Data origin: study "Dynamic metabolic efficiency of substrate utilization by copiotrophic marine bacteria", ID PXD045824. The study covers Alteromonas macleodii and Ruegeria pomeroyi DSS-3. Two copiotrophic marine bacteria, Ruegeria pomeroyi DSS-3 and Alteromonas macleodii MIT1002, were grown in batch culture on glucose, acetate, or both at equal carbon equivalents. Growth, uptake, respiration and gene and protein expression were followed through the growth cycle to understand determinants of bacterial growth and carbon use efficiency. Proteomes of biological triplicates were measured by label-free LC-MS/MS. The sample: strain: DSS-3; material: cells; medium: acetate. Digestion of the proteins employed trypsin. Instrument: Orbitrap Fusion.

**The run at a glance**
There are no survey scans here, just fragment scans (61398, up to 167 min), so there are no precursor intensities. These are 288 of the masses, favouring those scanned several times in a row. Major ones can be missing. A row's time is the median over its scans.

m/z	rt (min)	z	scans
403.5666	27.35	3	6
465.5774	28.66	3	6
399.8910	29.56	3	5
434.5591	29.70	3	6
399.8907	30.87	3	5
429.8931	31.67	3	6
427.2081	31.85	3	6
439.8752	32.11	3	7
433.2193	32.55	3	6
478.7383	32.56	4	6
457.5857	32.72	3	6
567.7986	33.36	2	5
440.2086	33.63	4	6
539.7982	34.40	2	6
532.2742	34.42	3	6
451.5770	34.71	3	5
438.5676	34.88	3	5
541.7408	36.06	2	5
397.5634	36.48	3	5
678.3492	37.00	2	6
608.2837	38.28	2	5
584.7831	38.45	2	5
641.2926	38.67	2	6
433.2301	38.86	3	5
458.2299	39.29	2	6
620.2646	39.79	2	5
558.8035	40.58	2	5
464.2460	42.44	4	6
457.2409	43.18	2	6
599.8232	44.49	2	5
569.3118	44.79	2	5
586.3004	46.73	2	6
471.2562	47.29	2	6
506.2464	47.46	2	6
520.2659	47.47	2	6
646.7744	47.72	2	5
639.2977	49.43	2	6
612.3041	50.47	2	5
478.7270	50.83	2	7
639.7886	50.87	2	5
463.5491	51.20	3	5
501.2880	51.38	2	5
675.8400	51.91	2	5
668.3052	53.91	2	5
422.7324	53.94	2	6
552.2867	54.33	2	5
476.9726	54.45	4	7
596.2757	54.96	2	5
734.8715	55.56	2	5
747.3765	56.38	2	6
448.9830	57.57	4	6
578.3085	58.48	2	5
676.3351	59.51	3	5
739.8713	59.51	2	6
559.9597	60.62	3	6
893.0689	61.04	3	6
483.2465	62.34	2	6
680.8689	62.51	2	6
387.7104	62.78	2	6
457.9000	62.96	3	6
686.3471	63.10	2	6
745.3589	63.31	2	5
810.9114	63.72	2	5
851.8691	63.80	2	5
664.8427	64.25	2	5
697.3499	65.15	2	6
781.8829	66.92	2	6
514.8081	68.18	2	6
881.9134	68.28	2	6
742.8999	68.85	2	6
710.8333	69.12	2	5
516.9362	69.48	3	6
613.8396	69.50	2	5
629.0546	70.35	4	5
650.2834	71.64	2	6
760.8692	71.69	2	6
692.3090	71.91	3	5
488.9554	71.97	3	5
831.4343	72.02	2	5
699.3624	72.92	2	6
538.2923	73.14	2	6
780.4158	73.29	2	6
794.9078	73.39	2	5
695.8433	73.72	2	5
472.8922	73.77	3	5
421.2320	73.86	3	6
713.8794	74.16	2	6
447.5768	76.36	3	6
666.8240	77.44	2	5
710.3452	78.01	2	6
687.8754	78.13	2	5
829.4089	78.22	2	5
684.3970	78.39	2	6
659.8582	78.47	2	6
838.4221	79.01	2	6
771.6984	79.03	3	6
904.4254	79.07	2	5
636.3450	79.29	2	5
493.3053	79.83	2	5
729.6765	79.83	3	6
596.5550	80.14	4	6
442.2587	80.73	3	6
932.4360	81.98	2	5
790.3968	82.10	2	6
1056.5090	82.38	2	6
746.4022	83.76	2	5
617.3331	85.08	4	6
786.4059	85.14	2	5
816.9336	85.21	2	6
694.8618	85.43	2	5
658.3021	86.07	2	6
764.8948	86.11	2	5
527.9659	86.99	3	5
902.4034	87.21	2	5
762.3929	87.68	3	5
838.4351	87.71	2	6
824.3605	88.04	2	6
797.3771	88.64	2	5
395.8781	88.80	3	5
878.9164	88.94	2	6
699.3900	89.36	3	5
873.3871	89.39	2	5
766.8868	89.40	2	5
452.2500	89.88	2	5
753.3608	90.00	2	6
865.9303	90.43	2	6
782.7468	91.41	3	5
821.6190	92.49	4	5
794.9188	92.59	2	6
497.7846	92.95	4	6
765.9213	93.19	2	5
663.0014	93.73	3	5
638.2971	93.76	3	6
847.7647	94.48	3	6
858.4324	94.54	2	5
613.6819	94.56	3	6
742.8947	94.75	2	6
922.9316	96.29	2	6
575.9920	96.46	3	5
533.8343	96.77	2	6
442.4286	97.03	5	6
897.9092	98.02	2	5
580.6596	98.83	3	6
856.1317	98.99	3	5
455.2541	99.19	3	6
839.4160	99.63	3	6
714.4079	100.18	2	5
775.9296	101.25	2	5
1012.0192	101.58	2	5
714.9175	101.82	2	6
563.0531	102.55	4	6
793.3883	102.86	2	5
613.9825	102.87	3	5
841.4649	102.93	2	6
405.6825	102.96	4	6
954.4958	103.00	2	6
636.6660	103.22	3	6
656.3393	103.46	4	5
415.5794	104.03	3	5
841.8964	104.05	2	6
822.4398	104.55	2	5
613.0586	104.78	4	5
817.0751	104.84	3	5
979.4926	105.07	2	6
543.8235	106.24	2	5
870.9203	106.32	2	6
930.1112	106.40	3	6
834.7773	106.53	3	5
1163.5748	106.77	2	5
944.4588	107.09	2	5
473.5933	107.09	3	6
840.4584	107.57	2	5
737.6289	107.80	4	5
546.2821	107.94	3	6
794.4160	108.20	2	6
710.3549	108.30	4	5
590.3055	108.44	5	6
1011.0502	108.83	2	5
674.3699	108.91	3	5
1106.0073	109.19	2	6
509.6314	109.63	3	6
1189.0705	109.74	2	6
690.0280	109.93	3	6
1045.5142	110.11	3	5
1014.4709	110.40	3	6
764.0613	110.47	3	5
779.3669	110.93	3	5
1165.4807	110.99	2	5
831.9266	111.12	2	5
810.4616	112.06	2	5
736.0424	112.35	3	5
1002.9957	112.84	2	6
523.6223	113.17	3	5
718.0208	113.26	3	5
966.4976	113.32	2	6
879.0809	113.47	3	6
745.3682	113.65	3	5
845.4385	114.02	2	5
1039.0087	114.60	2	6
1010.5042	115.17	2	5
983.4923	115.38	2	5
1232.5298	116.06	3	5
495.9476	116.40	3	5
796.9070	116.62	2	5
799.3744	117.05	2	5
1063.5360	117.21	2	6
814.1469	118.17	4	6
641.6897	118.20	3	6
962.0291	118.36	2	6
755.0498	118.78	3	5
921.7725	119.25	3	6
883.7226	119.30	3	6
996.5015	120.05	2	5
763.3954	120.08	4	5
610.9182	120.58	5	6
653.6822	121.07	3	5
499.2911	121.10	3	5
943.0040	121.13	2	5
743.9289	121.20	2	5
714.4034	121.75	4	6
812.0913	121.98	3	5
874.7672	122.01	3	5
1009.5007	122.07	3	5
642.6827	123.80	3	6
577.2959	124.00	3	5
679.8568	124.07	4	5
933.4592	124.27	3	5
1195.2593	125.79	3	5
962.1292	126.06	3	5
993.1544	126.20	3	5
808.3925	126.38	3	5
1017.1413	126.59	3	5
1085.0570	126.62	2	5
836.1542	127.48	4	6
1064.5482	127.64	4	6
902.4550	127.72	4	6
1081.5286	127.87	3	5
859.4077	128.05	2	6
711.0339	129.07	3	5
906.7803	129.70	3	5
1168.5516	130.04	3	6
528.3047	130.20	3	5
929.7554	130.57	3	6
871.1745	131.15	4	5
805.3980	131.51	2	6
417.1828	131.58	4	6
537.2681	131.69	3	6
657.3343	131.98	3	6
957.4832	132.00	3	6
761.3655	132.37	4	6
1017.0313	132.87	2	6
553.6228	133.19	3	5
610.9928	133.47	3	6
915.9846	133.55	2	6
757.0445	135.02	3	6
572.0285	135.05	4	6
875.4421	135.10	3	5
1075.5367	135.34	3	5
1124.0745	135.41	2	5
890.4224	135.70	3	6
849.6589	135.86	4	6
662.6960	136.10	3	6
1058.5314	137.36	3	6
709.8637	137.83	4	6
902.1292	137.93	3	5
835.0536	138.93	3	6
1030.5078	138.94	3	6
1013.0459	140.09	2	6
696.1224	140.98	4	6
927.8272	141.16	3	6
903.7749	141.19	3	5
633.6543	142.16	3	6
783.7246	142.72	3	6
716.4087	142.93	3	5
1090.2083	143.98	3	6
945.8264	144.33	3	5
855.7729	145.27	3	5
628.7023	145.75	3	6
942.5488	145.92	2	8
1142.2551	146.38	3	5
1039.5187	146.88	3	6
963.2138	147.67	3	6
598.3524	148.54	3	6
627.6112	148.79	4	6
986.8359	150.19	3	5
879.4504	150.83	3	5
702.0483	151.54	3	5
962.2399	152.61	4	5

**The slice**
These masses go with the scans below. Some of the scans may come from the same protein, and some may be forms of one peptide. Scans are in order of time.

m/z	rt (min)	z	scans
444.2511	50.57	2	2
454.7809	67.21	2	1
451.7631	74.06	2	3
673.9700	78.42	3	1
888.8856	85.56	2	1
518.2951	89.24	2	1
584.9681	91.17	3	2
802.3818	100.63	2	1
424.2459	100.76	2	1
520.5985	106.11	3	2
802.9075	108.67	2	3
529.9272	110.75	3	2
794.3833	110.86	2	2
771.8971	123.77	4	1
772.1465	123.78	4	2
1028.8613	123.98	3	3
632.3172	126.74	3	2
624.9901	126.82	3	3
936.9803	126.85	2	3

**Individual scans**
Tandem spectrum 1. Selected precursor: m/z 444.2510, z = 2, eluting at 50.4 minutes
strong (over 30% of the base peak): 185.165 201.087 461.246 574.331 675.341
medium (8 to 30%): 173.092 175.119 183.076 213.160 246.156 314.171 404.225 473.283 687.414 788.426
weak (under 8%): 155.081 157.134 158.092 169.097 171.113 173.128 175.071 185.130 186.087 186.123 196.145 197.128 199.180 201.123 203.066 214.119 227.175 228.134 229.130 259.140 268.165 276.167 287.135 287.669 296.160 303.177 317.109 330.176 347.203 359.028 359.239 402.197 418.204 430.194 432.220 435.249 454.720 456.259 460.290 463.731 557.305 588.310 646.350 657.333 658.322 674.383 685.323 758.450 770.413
Marked peaks:
y1 +R: 175.119
y2 +T: 276.167
y3 +A: 347.203
y4 +G: 404.225
y5 +G: 461.246
y6 +L: 574.331
y6^2+: 287.669
y7 +I: 687.414
y8 +A: 758.450
b2 +EA: 201.087
b3 +I: 314.171
y1-NH3: 158.092
y2-NH3: 259.140
y3-NH3: 330.176
y6-NH3: 557.305
b2-H2O: 183.076
b3-H2O: 296.160
a2: 173.092
prec-H2O^2+: 435.249
internal AI-CO: 157.134
internal LG: 171.113
internal AI: 185.130
internal GGA: 186.087
internal IL-CO: 199.180
internal IL: 227.175
internal LGG: 228.134
internal GGAT: 287.135
Best hit: EAILGGATR
P(correct): 99%
Source protein: Universal stress protein family protein (SPO3527, Q5LMN6)

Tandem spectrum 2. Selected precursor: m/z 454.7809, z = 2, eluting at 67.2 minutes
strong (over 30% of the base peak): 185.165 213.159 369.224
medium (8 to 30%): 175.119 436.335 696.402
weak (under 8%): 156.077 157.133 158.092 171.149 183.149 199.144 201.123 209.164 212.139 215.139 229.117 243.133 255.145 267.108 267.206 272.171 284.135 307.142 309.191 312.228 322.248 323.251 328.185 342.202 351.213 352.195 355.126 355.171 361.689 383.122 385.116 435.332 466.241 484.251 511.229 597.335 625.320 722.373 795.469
Marked peaks:
y1 +R: 175.119
y2 +P: 272.171
y3 +P: 369.224
y4 +D: 484.251
y5 +I: 597.335
y6 +V: 696.402
y7 +V: 795.469
b2 +IV: 213.159
b3 +V: 312.228
y1-NH3: 158.092
y2-NH3: 255.145
y3-H2O: 351.213
y3-NH3: 352.195
y4-H2O: 466.241
a2: 185.165
internal VV-CO: 171.149
internal VV: 199.144
internal ID-CO: 201.123
internal ID: 229.117
internal VID: 328.185
Best hit: IVVIDPPR
P(correct): 99%
Source protein: Universal stress protein family protein (SPO3527, Q5LMN6)

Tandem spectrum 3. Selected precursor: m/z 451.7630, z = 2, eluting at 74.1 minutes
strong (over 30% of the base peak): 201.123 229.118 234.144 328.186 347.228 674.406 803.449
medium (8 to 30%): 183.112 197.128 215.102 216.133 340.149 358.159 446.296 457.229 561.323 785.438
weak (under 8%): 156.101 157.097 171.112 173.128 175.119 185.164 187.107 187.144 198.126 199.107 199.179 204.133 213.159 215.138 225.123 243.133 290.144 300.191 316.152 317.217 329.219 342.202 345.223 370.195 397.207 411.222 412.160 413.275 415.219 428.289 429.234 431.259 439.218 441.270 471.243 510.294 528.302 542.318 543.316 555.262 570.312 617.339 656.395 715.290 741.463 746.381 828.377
Marked peaks:
y2 +SK: 234.144
y3 +L: 347.228
y4 +V: 446.296
y5 +D: 561.323
y6 +I: 674.406
y7 +E: 803.449
b2 +VE: 229.118
b3 +I: 342.202
b4 +D: 457.229
y2-H2O: 216.133
y3-H2O: 329.219
y4-H2O: 428.289
y4-NH3^2+: 215.138
y5-H2O: 543.316
y6-H2O: 656.395
y7-H2O: 785.438
b4-H2O: 439.218
a2: 201.123
a4: 429.234
internal VL-CO: 185.164
internal DV-CO: 187.107
internal VL: 213.159
internal DV: 215.102
internal EI-H2O: 225.123
internal EI: 243.133
internal VLS: 300.191
internal IDV: 328.186
internal EID-H2O: 340.149
internal EID: 358.159
internal DVLS: 415.219
internal IDVL: 441.270
Best hit: VEIDVLSK
P(correct): 99%
Source protein: Universal stress protein family protein (SPO3527, Q5LMN6)

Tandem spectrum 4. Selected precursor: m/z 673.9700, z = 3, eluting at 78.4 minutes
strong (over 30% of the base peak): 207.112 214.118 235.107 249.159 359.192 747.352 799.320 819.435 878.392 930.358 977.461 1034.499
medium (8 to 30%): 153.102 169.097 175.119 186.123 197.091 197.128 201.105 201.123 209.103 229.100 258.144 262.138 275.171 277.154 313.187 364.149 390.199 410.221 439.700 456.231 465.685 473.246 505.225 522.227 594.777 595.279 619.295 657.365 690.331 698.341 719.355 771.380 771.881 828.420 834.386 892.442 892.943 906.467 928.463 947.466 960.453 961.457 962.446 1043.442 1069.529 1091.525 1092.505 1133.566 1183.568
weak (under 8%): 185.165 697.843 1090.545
Marked peaks:
y1 +R: 175.119
y4 +GHS: 456.231
y5 +Y: 619.295
y6 +A: 690.331
y7 +G: 747.352
y8 +M: 878.392
y8^2+: 439.700
y9 +V: 977.461
y10 +L: 1090.545
b2 +HA: 209.103
b8: 799.320
b9 +M: 930.358
b9^2+: 465.685
b10 +L: 1043.442
b10^2+: 522.227
Best hit: HATDTSADMLVMGAYGHSR
P(correct): 99%
Source protein: Universal stress protein family protein (SPO3527, Q5LMN6)

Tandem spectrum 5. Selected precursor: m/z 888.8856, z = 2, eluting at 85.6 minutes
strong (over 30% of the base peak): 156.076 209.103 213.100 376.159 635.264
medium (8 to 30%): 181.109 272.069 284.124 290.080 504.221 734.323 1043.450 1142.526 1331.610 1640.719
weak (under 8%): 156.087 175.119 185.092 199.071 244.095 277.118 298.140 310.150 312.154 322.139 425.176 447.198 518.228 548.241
Compared with scan 4, this peptide measures about 243.13 Da lighter. Shared peaks include scan 4's b2 and b10. Shifted by that mass: that scan's y4 to 213.100 (y2 here), y5 to 376.159 (y3 here), y6 to 447.198 (y4 here), y7 to 504.221 (y5 here), y8 to 635.264 (y6 here).
Marked peaks:
y1 +H: 156.076
y2 +G: 213.100
y3 +Y: 376.159
y4 +A: 447.198
y5 +G: 504.221
y6 +M: 635.264
y7 +V: 734.323
b2 +HA: 209.103
b3 +T: 310.150
b4 +D: 425.176
b10: 1043.450
b11 +V: 1142.526
a2: 181.109
Best hit: HATDTSADMLVMGAYGH
P(correct): 99%
Source protein: Universal stress protein family protein (SPO3527, Q5LMN6)

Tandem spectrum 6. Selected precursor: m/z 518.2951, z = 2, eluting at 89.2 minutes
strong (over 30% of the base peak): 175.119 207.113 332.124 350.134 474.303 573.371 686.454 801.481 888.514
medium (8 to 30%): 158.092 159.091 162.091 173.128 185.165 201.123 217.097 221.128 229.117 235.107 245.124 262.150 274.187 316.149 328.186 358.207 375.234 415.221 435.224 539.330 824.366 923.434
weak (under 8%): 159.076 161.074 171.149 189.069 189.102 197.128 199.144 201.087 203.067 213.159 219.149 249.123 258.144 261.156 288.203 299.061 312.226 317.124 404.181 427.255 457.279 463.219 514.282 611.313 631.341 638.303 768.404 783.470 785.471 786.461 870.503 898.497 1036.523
Marked peaks:
y1 +R: 175.119
y2 +S: 262.150
y3 +L: 375.234
y4 +V: 474.303
y5 +V: 573.371
y6 +L: 686.454
y7 +D: 801.481
y8 +S: 888.514
b2 +FS: 235.107
b3 +D: 350.134
b4 +L: 463.219
y1-NH3: 158.092
y2-NH3: 245.124
y3-NH3: 358.207
y4-NH3: 457.279
y7-H2O: 783.470
y8-H2O: 870.503
b2-H2O: 217.097
b3-H2O: 332.124
a2: 207.113
a4: 435.224
internal VV-CO: 171.149
internal LS-CO: 173.128
internal LV-CO: 185.165
internal VV: 199.144
internal LS: 201.123
internal SD: 203.067
internal LV: 213.159
internal DL: 229.117
internal LVV: 312.226
internal SDL: 316.149
internal DLV: 328.186
internal SDLV: 415.221
internal DLVV: 427.255
Best hit: FSDLVVLSR
P(correct): 99%
Source protein: Universal stress protein family protein (SPO3527, Q5LMN6)

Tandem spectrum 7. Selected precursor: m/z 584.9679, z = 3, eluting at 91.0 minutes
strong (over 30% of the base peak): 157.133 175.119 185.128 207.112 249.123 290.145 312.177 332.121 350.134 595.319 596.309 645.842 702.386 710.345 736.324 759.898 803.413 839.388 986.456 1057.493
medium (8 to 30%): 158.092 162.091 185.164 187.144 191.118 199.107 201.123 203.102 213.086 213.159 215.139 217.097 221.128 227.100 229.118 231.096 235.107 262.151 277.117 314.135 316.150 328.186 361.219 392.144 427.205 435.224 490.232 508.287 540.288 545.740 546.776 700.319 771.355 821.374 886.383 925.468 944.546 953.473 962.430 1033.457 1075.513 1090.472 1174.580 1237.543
Against scan 6, this peptide measures about 717.31 Da heavier. Shared peaks include scan 6's b2, b3 and y1.
Marked peaks:
y1 +R: 175.119
y2 +D: 290.145
y6: 736.324
y8^2+ +SR: 490.232
y9^2+ +L: 546.776
y10^2+ +V: 596.309
y11^2+ +V: 645.842
y12^2+ +L: 702.386
y13^2+ +D: 759.898
y14^2+ +S: 803.413
b2 +FS: 235.107
b3 +D: 350.134
y1-NH3: 158.092
y8-NH3: 962.430
y9-NH3: 1075.513
y10-NH3: 1174.580
b2-H2O: 217.097
b3-H2O: 332.121
a2: 207.112
internal LV-CO: 185.164
internal LS: 201.123
internal LV: 213.159
internal DL: 229.118
internal SDL: 316.150
internal DLV: 328.186
Best hit: FSDLVVLSRPYGEDR
P(correct): 99%
Source protein: Universal stress protein family protein (SPO3527, Q5LMN6)
Further peaks fit a co-eluting peptide: LAFEDSFVSR (2+), giving b2 185.128, y2 262.151, y3 361.219, y4 508.287, y5 595.319, y6 710.345, y7 839.388, y8 986.456, y9 1057.493

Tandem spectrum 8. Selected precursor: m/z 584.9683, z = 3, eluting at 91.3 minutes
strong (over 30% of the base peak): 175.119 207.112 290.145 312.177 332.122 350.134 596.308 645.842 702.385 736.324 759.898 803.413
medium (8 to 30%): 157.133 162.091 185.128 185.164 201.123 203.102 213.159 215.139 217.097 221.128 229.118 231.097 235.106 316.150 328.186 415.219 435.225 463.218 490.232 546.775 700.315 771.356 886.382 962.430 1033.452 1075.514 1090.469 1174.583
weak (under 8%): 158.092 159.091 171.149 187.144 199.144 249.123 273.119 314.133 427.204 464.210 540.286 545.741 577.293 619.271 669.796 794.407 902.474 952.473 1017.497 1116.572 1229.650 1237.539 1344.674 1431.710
The same precursor as scan 7 and at about the same time. The peaks in common include scan 7's y6, y8^2+, y9^2+, y10^2+, y11^2+, y12^2+, y13^2+ and y14^2+.
Marked peaks:
y1 +R: 175.119
y2 +D: 290.145
y6: 736.324
y8^2+ +SR: 490.232
y9^2+ +L: 546.775
y10^2+ +V: 596.308
y11^2+ +V: 645.842
y12^2+ +L: 702.385
y13^2+ +D: 759.898
y14^2+ +S: 803.413
b2 +FS: 235.106
b3 +D: 350.134
b4 +L: 463.218
y1-NH3: 158.092
y2-NH3: 273.119
y8-NH3: 962.430
y9-NH3: 1075.514
y10-NH3: 1174.583
y14-H2O^2+: 794.407
b2-H2O: 217.097
b3-H2O: 332.122
a2: 207.112
a4: 435.225
internal VV-CO: 171.149
internal LV-CO: 185.164
internal VV: 199.144
internal LS: 201.123
internal LV: 213.159
internal DL: 229.118
internal SDL: 316.150
internal DLV: 328.186
internal SDLV: 415.219
Best hit: FSDLVVLSRPYGEDR
P(correct): 99%
Source protein: Universal stress protein family protein (SPO3527, Q5LMN6)

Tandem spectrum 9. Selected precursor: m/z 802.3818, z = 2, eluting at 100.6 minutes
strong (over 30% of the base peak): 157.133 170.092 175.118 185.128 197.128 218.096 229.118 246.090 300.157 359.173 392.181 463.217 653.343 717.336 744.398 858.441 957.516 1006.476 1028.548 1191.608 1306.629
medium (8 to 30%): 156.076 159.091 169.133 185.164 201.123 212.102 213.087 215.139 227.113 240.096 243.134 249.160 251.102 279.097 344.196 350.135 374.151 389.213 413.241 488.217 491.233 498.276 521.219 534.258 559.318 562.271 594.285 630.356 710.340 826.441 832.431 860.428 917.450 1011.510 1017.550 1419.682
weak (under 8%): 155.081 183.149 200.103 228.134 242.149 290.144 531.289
Marked peaks:
y1 +H: 156.076
y2 +A: 227.113
y3 +M[+15.9949]: 374.151
y4 +F: 521.219
y6 +PV: 717.336
y8 +TV: 917.450
b2 +NM: 246.090
b3 +L: 359.173
b4 +E: 488.217
y6-CH4SO: 653.343
a2: 218.096
internal PVF: 344.196
internal PVFM[+15.9949]: 491.233
internal PVFM[+15.9949]A: 562.271
Best hit: NMLEQATVPVFM[+15.9949]AH
P(correct): 99%
Source protein: Universal stress protein family protein (SPO3527, Q5LMN6)
Further peaks fit a co-eluting peptide: LAIDYAVNNAGIVDR (2+), giving y1 175.118, b2 185.128, y2 290.144, y3 389.213, b4 413.241, y5 559.318, y6 630.356, y7 744.398, y8 858.441, y9 957.516, y10 1028.548, y11 1191.608, y12 1306.629

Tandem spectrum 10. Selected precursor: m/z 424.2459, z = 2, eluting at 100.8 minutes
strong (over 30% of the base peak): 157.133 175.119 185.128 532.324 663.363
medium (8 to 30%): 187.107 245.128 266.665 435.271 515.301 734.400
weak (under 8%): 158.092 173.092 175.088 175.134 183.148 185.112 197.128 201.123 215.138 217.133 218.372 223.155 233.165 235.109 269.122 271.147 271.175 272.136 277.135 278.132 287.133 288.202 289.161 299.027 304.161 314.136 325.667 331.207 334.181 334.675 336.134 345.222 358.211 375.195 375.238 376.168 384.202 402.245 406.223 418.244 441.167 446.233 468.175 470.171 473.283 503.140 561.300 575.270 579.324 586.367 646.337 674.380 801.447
Marked peaks:
y1 +R: 175.119
y2 +L: 288.202
y3 +F: 435.271
y4 +P: 532.324
y4^2+: 266.665
y5 +M: 663.363
y6 +A: 734.400
b2 +LA: 185.128
y1-NH3: 158.092
y2-NH3: 271.175
y3-NH3: 418.244
y4-NH3: 515.301
y5-NH3: 646.337
a2: 157.133
internal PF-CO: 217.133
internal PF: 245.128
internal PFL: 358.211
internal MPF: 376.168
Best hit: LAMPFLR
P(correct): 99%
Source protein: Universal stress protein family protein (SPO3527, Q5LMN6)

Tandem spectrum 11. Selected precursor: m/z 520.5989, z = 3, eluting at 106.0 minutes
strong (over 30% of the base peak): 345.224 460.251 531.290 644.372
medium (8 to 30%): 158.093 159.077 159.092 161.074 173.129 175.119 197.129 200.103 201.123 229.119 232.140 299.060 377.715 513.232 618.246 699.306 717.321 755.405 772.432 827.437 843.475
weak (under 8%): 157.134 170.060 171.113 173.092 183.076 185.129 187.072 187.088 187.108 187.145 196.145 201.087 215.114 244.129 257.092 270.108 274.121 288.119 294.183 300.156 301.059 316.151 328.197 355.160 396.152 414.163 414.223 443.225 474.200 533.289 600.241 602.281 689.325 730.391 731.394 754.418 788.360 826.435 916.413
Marked peaks:
y1 +R: 175.119
y2 +G: 232.140
y3 +L: 345.224
y4 +D: 460.251
y5 +A: 531.290
y6 +I: 644.372
y7 +Q: 772.432
y8 +A: 843.475
b2 +WS: 274.121
b4 +AE: 474.200
b6 +SG: 618.246
b7 +V: 717.321
b8 +A: 788.360
b9 +Q: 916.413
y1-NH3: 158.093
y2-NH3: 215.114
y3-NH3: 328.197
y4-NH3: 443.225
y7-H2O: 754.418
y7-NH3: 755.405
y7-H2O^2+: 377.715
y8-NH3: 826.435
b6-H2O: 600.241
b7-H2O: 699.306
a7: 689.325
internal IA-CO: 157.134
internal SA: 159.077
internal VA: 171.113
internal AE-CO: 173.092
internal AE-H2O: 183.076
internal IA: 185.129
internal AD: 187.072
internal AQ: 200.103
internal AE: 201.087
internal DL-CO: 201.123
internal DL: 229.119
internal SGV: 244.129
internal SAE-H2O: 270.108
internal SAE: 288.119
internal IAD: 300.156
imm(W): 159.092
Best hit: WSAESGVAQIADLGR
P(correct): 99%
Source protein: Universal stress protein family protein (SPO3527, Q5LMN6)

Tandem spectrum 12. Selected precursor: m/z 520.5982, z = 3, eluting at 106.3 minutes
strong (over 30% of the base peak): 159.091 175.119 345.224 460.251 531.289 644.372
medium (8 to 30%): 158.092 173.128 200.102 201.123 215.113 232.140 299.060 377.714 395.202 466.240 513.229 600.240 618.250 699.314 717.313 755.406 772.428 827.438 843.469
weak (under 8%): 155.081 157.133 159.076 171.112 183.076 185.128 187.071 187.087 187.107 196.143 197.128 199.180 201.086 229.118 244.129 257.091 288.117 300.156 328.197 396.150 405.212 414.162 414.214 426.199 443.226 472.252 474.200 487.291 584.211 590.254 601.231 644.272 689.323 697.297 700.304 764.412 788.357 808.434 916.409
Same precursor as scan 11 and at about the same time. The peaks in common include that scan's y1, y2, y3, y4, y5, y6, y7 and y8.
Marked peaks:
y1 +R: 175.119
y2 +G: 232.140
y3 +L: 345.224
y4 +D: 460.251
y5 +A: 531.289
y6 +I: 644.372
y7 +Q: 772.428
y8 +A: 843.469
b4: 474.200
b6 +SG: 618.250
b7 +V: 717.313
b8 +A: 788.357
b9 +Q: 916.409
y1-NH3: 158.092
y2-NH3: 215.113
y3-NH3: 328.197
y4-NH3: 443.226
y7-NH3: 755.406
y7-H2O^2+: 377.714
b6-H2O: 600.240
b7-H2O: 699.314
a6: 590.254
a7: 689.323
internal IA-CO: 157.133
internal SA: 159.076
internal VA: 171.112
internal AE-H2O: 183.076
internal IA: 185.128
internal AD: 187.071
internal AQ: 200.102
internal AE: 201.086
internal DL-CO: 201.123
internal DL: 229.118
internal SGV: 244.129
internal SAE: 288.117
internal IAD: 300.156
imm(W): 159.091
Best hit: WSAESGVAQIADLGR
P(correct): 99%
Source protein: Universal stress protein family protein (SPO3527, Q5LMN6)

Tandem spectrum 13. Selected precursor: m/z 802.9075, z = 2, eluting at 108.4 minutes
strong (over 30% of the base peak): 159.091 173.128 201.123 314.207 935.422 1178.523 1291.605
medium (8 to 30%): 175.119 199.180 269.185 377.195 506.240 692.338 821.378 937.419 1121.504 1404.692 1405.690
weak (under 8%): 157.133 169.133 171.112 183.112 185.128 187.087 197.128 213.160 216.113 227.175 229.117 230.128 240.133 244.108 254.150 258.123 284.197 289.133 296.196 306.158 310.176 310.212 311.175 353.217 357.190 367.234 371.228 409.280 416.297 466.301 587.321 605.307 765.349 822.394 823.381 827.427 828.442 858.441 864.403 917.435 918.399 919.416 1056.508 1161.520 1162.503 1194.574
Marked peaks:
y1 +R: 175.119
y2 +M: 306.158
y3 +A: 377.195
y4 +E: 506.240
y5 +V: 605.307
y6 +S: 692.338
y7 +E: 821.378
y8 +N: 935.422
y9 +W: 1121.504
y10 +G: 1178.523
y11 +L: 1291.605
y12 +L: 1404.692
b2 +TV: 201.123
b3 +L: 314.207
y2-NH3: 289.133
y8-NH3: 918.399
b2-H2O: 183.112
b3-H2O: 296.196
b4-H2O: 409.280
b5-H2O: 466.301
a2: 173.128
internal LG: 171.112
internal LL-CO: 199.180
internal VL: 213.160
internal GW-CO: 216.113
internal LL: 227.175
internal VE: 229.117
internal GW: 244.108
internal LLG: 284.197
internal LGW: 357.190
imm(W): 159.091
y12 isotope: 1405.690
Best hit: TVLLGWNESVEAMR
P(correct): 99%
Source protein: Universal stress protein family protein (SPO3527, Q5LMN6)

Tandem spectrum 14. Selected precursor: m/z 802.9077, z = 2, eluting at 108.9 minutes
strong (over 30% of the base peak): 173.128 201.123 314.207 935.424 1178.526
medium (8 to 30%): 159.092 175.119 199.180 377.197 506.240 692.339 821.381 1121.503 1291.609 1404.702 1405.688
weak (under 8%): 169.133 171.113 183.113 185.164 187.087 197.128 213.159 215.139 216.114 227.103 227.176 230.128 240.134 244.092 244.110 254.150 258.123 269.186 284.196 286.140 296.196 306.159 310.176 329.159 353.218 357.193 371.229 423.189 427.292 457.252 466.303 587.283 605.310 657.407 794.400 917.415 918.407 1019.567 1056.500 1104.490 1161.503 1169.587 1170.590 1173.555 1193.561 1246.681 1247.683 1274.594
The same precursor as scan 13. The peaks in common include that scan's y5, y6, y7, y8, y9, y10, y11 and y12.
Marked peaks:
y1 +R: 175.119
y2 +M: 306.159
y3 +A: 377.197
y4 +E: 506.240
y5 +V: 605.310
y6 +S: 692.339
y7 +E: 821.381
y8 +N: 935.424
y9 +W: 1121.503
y10 +G: 1178.526
y11 +L: 1291.609
y12 +L: 1404.702
b2 +TV: 201.123
b3 +L: 314.207
b4 +L: 427.292
y8-H2O: 917.415
y10-NH3: 1161.503
y11-NH3: 1274.594
b2-H2O: 183.113
b3-H2O: 296.196
b5-H2O: 466.303
a2: 173.128
prec-NH3^2+: 794.400
internal LG: 171.113
internal VL-CO: 185.164
internal LL-CO: 199.180
internal VL: 213.159
internal GW-CO: 216.114
internal LL: 227.176
internal NE: 244.092
internal GW: 244.110
internal LLG: 284.196
internal LGW: 357.193
imm(W): 159.092
Best hit: TVLLGWNESVEAMR
P(correct): 99%
Source protein: Universal stress protein family protein (SPO3527, Q5LMN6)

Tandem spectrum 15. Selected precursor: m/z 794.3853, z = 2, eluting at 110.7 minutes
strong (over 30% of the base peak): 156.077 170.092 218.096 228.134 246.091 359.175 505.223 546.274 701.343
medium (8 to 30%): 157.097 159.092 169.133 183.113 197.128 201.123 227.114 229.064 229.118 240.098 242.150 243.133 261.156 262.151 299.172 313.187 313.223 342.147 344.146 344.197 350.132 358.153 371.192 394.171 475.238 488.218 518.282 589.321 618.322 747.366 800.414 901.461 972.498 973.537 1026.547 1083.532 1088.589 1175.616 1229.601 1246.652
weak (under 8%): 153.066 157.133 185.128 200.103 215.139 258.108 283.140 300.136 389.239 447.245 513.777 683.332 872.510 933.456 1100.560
Relative to scan 9, the neutral mass is about 15.99 Da lighter. Shared peaks include that scan's b2, b3, b4, y1 and y2. Moved by the same mass: that scan's y3 to 358.153, y4 to 505.223, y6 to 701.343, y8 to 901.461.
Marked peaks:
y1 +H: 156.077
y2 +A: 227.114
y3 +M: 358.153
y4 +F: 505.223
y6 +PV: 701.343
y7 +V: 800.414
y8 +T: 901.461
y9 +A: 972.498
y10 +Q: 1100.560
y11 +E: 1229.601
b2 +NM: 246.091
b3 +L: 359.175
b4 +E: 488.218
b2-NH3: 229.064
b3-NH3: 342.147
a2: 218.096
internal VP-CO: 169.133
internal TV-H2O: 183.113
internal VP: 197.128
internal QA: 200.103
internal TV: 201.123
internal LE-CO: 215.139
internal EQ-H2O: 240.098
internal LE: 243.133
internal EQ: 258.108
internal PVF: 344.197
internal LEQ: 371.192
internal PVFM: 475.238
internal PVFMA: 546.274
Best hit: NMLEQATVPVFMAH
P(correct): 99%
Source protein: Universal stress protein family protein (SPO3527, Q5LMN6)
Further peaks fit a co-eluting peptide: VGALASDTGLLAEIEK (2+), giving b2 157.097, b3 228.134, y3 389.239, y4 518.282, y5 589.321, y8 872.510, y10 1088.589, y11 1175.616, y12 1246.652

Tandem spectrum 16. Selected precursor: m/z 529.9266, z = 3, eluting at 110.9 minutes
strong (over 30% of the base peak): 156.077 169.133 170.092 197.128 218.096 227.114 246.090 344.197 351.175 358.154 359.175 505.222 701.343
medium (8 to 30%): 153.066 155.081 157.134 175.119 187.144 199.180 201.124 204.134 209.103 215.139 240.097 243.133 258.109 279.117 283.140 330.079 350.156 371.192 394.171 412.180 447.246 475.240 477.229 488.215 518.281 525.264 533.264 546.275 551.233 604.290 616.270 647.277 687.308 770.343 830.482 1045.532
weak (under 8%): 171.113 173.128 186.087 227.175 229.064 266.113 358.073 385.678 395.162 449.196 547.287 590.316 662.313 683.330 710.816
The same neutral mass as scan 15, in a different charge state and at about the same time. Recurring here: that scan's b2, b3, b4, y1, y2, y3, y4 and y6.
Marked peaks:
y1 +H: 156.077
y2 +A: 227.114
y3 +M: 358.154
y4 +F: 505.222
y5 +V: 604.290
y6 +P: 701.343
y6^2+: 351.175
b2 +NM: 246.090
b3 +L: 359.175
b4 +E: 488.215
b5 +Q: 616.270
b6 +A: 687.308
y2-H2O: 209.103
b2-NH3: 229.064
b7-H2O: 770.343
a2: 218.096
internal VP-CO: 169.133
internal TV-CO: 173.128
internal VP: 197.128
internal TV: 201.124
internal LE-CO: 215.139
internal EQ-H2O: 240.097
internal LE: 243.133
internal EQ: 258.109
internal FM: 279.117
internal PVF: 344.197
internal LEQ: 371.192
internal PVFM: 475.240
internal PVFMA: 546.275
Best hit: NMLEQATVPVFMAH
P(correct): 99%
Source protein: Universal stress protein family protein (SPO3527, Q5LMN6)

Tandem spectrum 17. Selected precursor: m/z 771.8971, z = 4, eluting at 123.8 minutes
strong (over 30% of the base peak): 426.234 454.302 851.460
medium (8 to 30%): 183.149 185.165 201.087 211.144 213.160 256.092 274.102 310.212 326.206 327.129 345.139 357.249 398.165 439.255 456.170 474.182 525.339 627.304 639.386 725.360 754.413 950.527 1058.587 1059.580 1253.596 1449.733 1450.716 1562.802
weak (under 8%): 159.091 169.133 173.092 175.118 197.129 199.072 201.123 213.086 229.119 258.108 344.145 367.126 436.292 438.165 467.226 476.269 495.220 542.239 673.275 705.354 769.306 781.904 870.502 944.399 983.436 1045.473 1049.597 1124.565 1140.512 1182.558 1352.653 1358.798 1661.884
Marked peaks:
y3 +PLK: 357.249
y4 +P: 454.302
y5 +A: 525.339
y6 +N: 639.386
y7 +D: 754.413
y8 +P: 851.460
y8^2+: 426.234
y9 +V: 950.527
y10 +V: 1049.597
y13 +PVL: 1358.798
b3 +GSE: 274.102
b4 +A: 345.139
b5 +E: 474.182
y4-H2O: 436.292
b3-H2O: 256.092
b4-H2O: 327.129
b5-H2O: 456.170
internal PV-CO: 169.133
internal EA-CO: 173.092
internal PI-CO: 183.149
internal IV-CO: 185.165
internal PV: 197.129
internal EA: 201.087
internal VE-CO: 201.123
internal PI: 211.144
internal PD: 213.086
internal IV: 213.160
internal VE: 229.119
internal PIV: 310.212
internal PDNA: 398.165
internal EPIV: 439.255
internal PDNAP: 495.220
Best hit: GSEAEPIVEAAMFEGHAPVLVVPDNAPPLK
P(correct): 90%
Source protein: Universal stress protein family protein (SPO3527, Q5LMN6)

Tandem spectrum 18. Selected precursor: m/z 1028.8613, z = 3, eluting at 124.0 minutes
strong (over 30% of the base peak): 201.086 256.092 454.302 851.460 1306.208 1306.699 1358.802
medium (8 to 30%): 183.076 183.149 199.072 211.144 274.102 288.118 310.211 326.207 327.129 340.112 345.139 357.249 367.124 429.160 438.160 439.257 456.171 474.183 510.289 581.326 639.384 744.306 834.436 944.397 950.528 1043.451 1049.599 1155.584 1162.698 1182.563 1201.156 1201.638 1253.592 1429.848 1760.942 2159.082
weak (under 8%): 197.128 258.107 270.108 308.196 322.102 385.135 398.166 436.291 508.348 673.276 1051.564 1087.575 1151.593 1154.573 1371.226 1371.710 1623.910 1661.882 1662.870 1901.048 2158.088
The same neutral mass as scan 17, at another charge and at about the same time. Recurring here: scan 17's b5, y3, y4, y6, y8, y9, y10 and y13.
Marked peaks:
y3 +PLK: 357.249
y4 +P: 454.302
y6 +NA: 639.384
y8 +PD: 851.460
y9 +V: 950.528
y10 +V: 1049.599
y11 +L: 1162.698
y13 +PV: 1358.802
y14 +A: 1429.848
y16 +GH: 1623.910
y20^2+: 1051.564
y22^2+ +EA: 1151.593
y23^2+ +V: 1201.156
y25^2+ +PI: 1306.208
b3 +GSE: 274.102
b4 +A: 345.139
b5 +E: 474.183
y4-H2O: 436.291
y8-NH3: 834.436
b3-H2O: 256.092
b4-H2O: 327.129
b5-H2O: 456.171
internal EA-H2O: 183.076
internal PI-CO: 183.149
internal PV: 197.128
internal EA: 201.086
internal PI: 211.144
internal SEA-H2O: 270.108
internal SEA: 288.118
internal PPL: 308.196
internal PIV: 310.211
internal PDNA: 398.166
internal EPIV: 439.257
internal PVLVV: 508.348
internal PIVEA: 510.289
internal PIVEAA: 581.326
y25^2+ isotope: 1306.699
Best hit: GSEAEPIVEAAMFEGHAPVLVVPDNAPPLK
P(correct): 99%
Source protein: Universal stress protein family protein (SPO3527, Q5LMN6)

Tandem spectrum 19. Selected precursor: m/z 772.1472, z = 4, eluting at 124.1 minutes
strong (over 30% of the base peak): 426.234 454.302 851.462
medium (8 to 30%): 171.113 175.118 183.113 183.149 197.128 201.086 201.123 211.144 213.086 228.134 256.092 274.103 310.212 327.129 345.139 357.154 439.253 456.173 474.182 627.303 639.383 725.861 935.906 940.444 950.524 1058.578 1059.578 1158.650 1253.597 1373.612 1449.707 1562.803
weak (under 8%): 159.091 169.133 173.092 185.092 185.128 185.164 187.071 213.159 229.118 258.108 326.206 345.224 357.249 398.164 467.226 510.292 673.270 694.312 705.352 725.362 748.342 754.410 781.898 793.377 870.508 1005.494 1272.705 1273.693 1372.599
Marked peaks:
y3 +PLK: 357.249
y4 +P: 454.302
y6 +NA: 639.383
y7 +D: 754.410
y8 +P: 851.462
y8^2+: 426.234
y9 +V: 950.524
b3 +GSE: 274.103
b4 +A: 345.139
b5 +E: 474.182
b3-H2O: 256.092
b4-H2O: 327.129
b5-H2O: 456.173
internal PV-CO: 169.133
internal EA-CO: 173.092
internal PI-CO: 183.149
internal PD-CO: 185.092
internal IV-CO: 185.164
internal EG: 187.071
internal PV: 197.128
internal EA: 201.086
internal VE-CO: 201.123
internal PI: 211.144
internal PD: 213.086
internal IV: 213.159
internal VE: 229.118
internal PIV: 310.212
internal PDNA: 398.164
internal EPIV: 439.253
internal PIVEA: 510.292
Best hit: GSEAEPIVEAAMFEGHAPVLVVPDNAPPLK with an M+1 precursor
P(correct): 90%
Source protein: Universal stress protein family protein (SPO3527, Q5LMN6)

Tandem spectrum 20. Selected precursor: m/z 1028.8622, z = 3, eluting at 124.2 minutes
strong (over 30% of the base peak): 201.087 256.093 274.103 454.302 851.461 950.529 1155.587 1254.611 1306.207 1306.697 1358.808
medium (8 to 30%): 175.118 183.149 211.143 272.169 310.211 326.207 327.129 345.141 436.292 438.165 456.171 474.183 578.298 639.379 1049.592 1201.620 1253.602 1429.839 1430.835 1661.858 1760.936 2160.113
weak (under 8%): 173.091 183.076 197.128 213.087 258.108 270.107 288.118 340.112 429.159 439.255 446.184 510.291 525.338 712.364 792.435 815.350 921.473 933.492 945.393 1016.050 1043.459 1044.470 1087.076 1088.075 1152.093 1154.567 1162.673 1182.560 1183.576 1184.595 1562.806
Same precursor as scan 18 and at about the same time. The peaks in common include that scan's y6, y8, y9, y10, y11, y13, y14 and y25^2+.
Marked peaks:
y4: 454.302
y5 +A: 525.338
y6 +N: 639.379
y8 +PD: 851.461
y9 +V: 950.529
y10 +V: 1049.592
y11 +L: 1162.673
y13 +PV: 1358.808
y14 +A: 1429.839
y19^2+: 1016.050
y21^2+ +AA: 1087.076
y25^2+: 1306.207
b3 +GSE: 274.103
b4 +A: 345.141
b5 +E: 474.183
y4-H2O: 436.292
y9-NH3: 933.492
b3-H2O: 256.093
b4-H2O: 327.129
b5-H2O: 456.171
internal EA-CO: 173.091
internal EA-H2O: 183.076
internal PI-CO: 183.149
internal PV: 197.128
internal EA: 201.087
internal PI: 211.143
internal PD: 213.087
internal SEA-H2O: 270.107
internal SEA: 288.118
internal PIV: 310.211
internal EPIV: 439.255
internal PIVEA: 510.291
y14 isotope: 1430.835
Best hit: GSEAEPIVEAAMFEGHAPVLVVPDNAPPLK
P(correct): 90%
Source protein: Universal stress protein family protein (SPO3527, Q5LMN6)

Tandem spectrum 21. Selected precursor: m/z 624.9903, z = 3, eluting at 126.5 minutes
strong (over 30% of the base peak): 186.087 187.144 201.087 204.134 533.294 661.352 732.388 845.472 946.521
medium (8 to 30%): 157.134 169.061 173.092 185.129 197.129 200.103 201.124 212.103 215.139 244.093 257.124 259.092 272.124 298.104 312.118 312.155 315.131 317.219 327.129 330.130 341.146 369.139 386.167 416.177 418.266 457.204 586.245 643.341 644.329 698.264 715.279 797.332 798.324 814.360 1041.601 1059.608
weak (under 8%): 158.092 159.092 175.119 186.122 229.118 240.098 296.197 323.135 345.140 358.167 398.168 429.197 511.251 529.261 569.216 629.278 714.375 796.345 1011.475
Marked peaks:
y2 +GK: 204.134
y3 +L: 317.219
y4 +T: 418.266
y5 +D: 533.294
y6 +Q: 661.352
y7 +A: 732.388
y8 +L: 845.472
y9 +T: 946.521
y10 +L: 1059.608
b2 +AN: 186.087
b3 +A: 257.124
b4 +E: 386.167
b5 +A: 457.204
b6 +E: 586.245
b8 +EV: 814.360
y2-H2O: 186.122
y4-NH3^2+: 201.124
y6-H2O: 643.341
y6-NH3: 644.329
y7-H2O: 714.375
y10-H2O: 1041.601
b2-NH3: 169.061
b3-NH3: 240.098
b4-NH3: 369.139
b6-NH3: 569.216
b7-NH3: 698.264
b8-H2O: 796.345
b8-NH3: 797.332
a2: 158.092
internal LA-CO: 157.134
internal AE-CO: 173.092
internal LA: 185.129
internal LT-CO: 187.144
internal LT-H2O: 197.129
internal AQ: 200.103
internal AE: 201.087
internal LT: 215.139
internal EV: 229.118
internal QD: 244.093
internal EE: 259.092
internal AEA: 272.124
internal EAE-H2O: 312.118
internal NAE: 315.131
internal QDT-H2O: 327.129
internal EAE: 330.130
internal QDT: 345.140
internal AQDT: 416.177
internal AEEV: 429.197
Best hit: ANAEAEEVLTLAQDTLGK
P(correct): 99%
Source protein: Universal stress protein family protein (SPO3527, Q5LMN6)

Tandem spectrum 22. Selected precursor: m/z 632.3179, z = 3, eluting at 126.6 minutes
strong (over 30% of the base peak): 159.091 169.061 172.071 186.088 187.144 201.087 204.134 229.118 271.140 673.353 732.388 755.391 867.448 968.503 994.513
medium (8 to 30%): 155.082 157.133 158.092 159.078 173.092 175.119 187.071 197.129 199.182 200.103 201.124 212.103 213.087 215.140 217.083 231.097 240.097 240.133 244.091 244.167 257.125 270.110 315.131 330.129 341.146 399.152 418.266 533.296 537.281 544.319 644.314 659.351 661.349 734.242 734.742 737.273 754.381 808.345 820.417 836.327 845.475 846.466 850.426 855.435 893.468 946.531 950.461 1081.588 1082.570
Relative to scan 21, the neutral mass is about 21.98 Da heavier. Recurring here: that scan's b3, y2, y4, y5, y6, y7, y8 and y9.
Marked peaks:
y2 +GK: 204.134
y4 +TL: 418.266
y5 +D: 533.296
y6 +Q: 661.349
y7 +A: 732.388
y8 +L: 845.475
y9 +T: 946.531
y14^2+: 755.391
y16^2+ +AE: 855.435
b2 +AN: 186.088
b3 +A: 257.125
b7: 737.273
y4-NH3^2+: 201.124
b2-NH3: 169.061
b3-NH3: 240.097
a2: 158.092
internal NAE: 315.131
Best hit: ANAEAEEVLTLAQDTLGK with a sodium ion in place of a proton (+21.982 Da) (unlocalised)
P(correct): 90%
Source protein: Universal stress protein family protein (SPO3527, Q5LMN6)

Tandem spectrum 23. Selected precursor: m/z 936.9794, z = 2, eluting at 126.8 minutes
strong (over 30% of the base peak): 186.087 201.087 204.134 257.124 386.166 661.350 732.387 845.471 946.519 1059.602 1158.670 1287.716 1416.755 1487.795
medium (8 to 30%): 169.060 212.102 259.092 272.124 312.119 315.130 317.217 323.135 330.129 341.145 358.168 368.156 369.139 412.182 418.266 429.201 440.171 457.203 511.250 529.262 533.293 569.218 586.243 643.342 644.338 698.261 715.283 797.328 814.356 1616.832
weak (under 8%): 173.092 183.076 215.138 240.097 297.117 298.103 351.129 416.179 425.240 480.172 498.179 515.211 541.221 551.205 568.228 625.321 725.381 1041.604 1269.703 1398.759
The same neutral mass as scan 21, at another charge and at about the same time. Recurring here: scan 21's y3, y4, y5, y6, y7, y8, y9 and y10.
Marked peaks:
y2 +GK: 204.134
y3 +L: 317.217
y4 +T: 418.266
y5 +D: 533.293
y6 +Q: 661.350
y7 +A: 732.387
y8 +L: 845.471
y9 +T: 946.519
y10 +L: 1059.602
y11 +V: 1158.670
y12 +E: 1287.716
y13 +E: 1416.755
y14 +A: 1487.795
y15 +E: 1616.832
b2 +AN: 186.087
b3 +A: 257.124
b4 +E: 386.166
b5 +A: 457.203
b6 +E: 586.243
b7 +E: 715.283
b8 +V: 814.356
y6-H2O: 643.342
y12-H2O: 1269.703
b2-NH3: 169.060
b3-NH3: 240.097
b4-H2O: 368.156
b4-NH3: 369.139
b6-NH3: 569.218
b7-NH3: 698.261
b8-NH3: 797.328
internal AE-CO: 173.092
internal AE-H2O: 183.076
internal AE: 201.087
internal LT: 215.138
internal EE: 259.092
internal AEA: 272.124
internal NAE-H2O: 297.117
internal EAE-H2O: 312.119
internal NAE: 315.130
internal EAE: 330.129
internal AQDT: 416.179
Best hit: ANAEAEEVLTLAQDTLGK
P(correct): 99%
Source protein: Universal stress protein family protein (SPO3527, Q5LMN6)

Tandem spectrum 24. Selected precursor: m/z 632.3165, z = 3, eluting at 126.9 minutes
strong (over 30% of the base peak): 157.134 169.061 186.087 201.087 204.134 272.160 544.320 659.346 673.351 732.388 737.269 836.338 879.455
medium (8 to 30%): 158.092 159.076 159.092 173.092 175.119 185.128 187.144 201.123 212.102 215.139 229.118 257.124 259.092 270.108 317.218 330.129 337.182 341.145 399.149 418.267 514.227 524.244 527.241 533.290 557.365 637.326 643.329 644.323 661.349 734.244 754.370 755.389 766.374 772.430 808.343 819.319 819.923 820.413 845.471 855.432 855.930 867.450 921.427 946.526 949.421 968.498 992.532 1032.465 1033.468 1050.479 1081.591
Same precursor as scan 22 and at about the same time. A modification may sit on another residue here, which would move the fragments between the two sites. The peaks in common include that scan's y4, y5, y6, y7, y8, y9, y14^2+ and y16^2+.
Marked peaks:
y2 +GK: 204.134
y3 +L: 317.218
y4 +T: 418.267
y5 +D: 533.290
y6 +Q: 661.349
y7 +A: 732.388
y8 +L: 845.471
y9 +T: 946.526
y14^2+: 755.389
y16^2+ +AE: 855.432
b2 +AN: 186.087
b3 +A: 257.124
b7: 737.269
b8 +V: 836.338
b9 +L: 949.421
b10 +T: 1050.479
y4-NH3^2+: 201.123
y6-NH3: 644.323
b2-NH3: 169.061
b8-NH3: 819.319
b10-H2O: 1032.465
a2: 158.092
a8: 808.343
a9: 921.427
internal LA-CO: 157.134
internal AE-CO: 173.092
internal LA: 185.128
internal LT-CO: 187.144
internal AE: 201.087
internal LT: 215.139
internal TLG: 272.160
internal EAE: 330.129
y16^2+ isotope: 855.930
Best hit: ANAEAEEVLTLAQDTLGK with a sodium ion in place of a proton (+21.982 Da); the site is not settled
P(correct): 90%
Source protein: Universal stress protein family protein (SPO3527, Q5LMN6)

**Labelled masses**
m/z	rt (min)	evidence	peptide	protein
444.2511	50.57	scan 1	EAILGGATR	Universal stress protein family protein (Q5LMN6)
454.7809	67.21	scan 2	IVVIDPPR	Universal stress protein family protein (Q5LMN6)
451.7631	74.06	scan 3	VEIDVLSK	Universal stress protein family protein (Q5LMN6)
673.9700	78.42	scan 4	HATDTSADMLVMGAYGHSR	Universal stress protein family protein (Q5LMN6)
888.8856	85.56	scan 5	HATDTSADMLVMGAYGH	Universal stress protein family protein (Q5LMN6)
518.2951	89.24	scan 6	FSDLVVLSR	Universal stress protein family protein (Q5LMN6)
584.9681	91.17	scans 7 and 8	FSDLVVLSRPYGEDR	Universal stress protein family protein (Q5LMN6)
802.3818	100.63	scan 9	NMLEQATVPVFM[+15.9949]AH	Universal stress protein family protein (Q5LMN6)
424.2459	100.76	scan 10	LAMPFLR	Universal stress protein family protein (Q5LMN6)
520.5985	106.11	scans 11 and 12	WSAESGVAQIADLGR	Universal stress protein family protein (Q5LMN6)
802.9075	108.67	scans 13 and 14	TVLLGWNESVEAMR	Universal stress protein family protein (Q5LMN6)
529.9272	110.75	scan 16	NMLEQATVPVFMAH	Universal stress protein family protein (Q5LMN6)
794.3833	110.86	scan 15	NMLEQATVPVFMAH	Universal stress protein family protein (Q5LMN6)
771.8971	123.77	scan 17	GSEAEPIVEAAMFEGHAPVLVVPDNAPPLK	Universal stress protein family protein (Q5LMN6)
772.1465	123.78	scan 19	GSEAEPIVEAAMFEGHAPVLVVPDNAPPLK with an M+1 precursor	Universal stress protein family protein (Q5LMN6)
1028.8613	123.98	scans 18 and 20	GSEAEPIVEAAMFEGHAPVLVVPDNAPPLK	Universal stress protein family protein (Q5LMN6)
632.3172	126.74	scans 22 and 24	ANAEAEEVLTLAQDTLGK with a sodium ion in place of a proton (+21.982 Da) (unlocalised)	Universal stress protein family protein (Q5LMN6)
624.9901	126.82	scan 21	ANAEAEEVLTLAQDTLGK	Universal stress protein family protein (Q5LMN6)
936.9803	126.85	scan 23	ANAEAEEVLTLAQDTLGK	Universal stress protein family protein (Q5LMN6)

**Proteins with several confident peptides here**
- Scans 1, 2, 3, 4, 5, 6, 7, 8, 9, 10, 11, 12, 13, 14, 15, 16, 17, 18, 19, 20, 21, 22, 23 and 24: 13 peptides of Universal stress protein family protein (SPO3527, Q5LMN6). These scans cover residues 65-82, 87-101, 109-153, 157-170, 174-180, 187-194, 217-224, 236-254 and 257-279 of its 279 residues.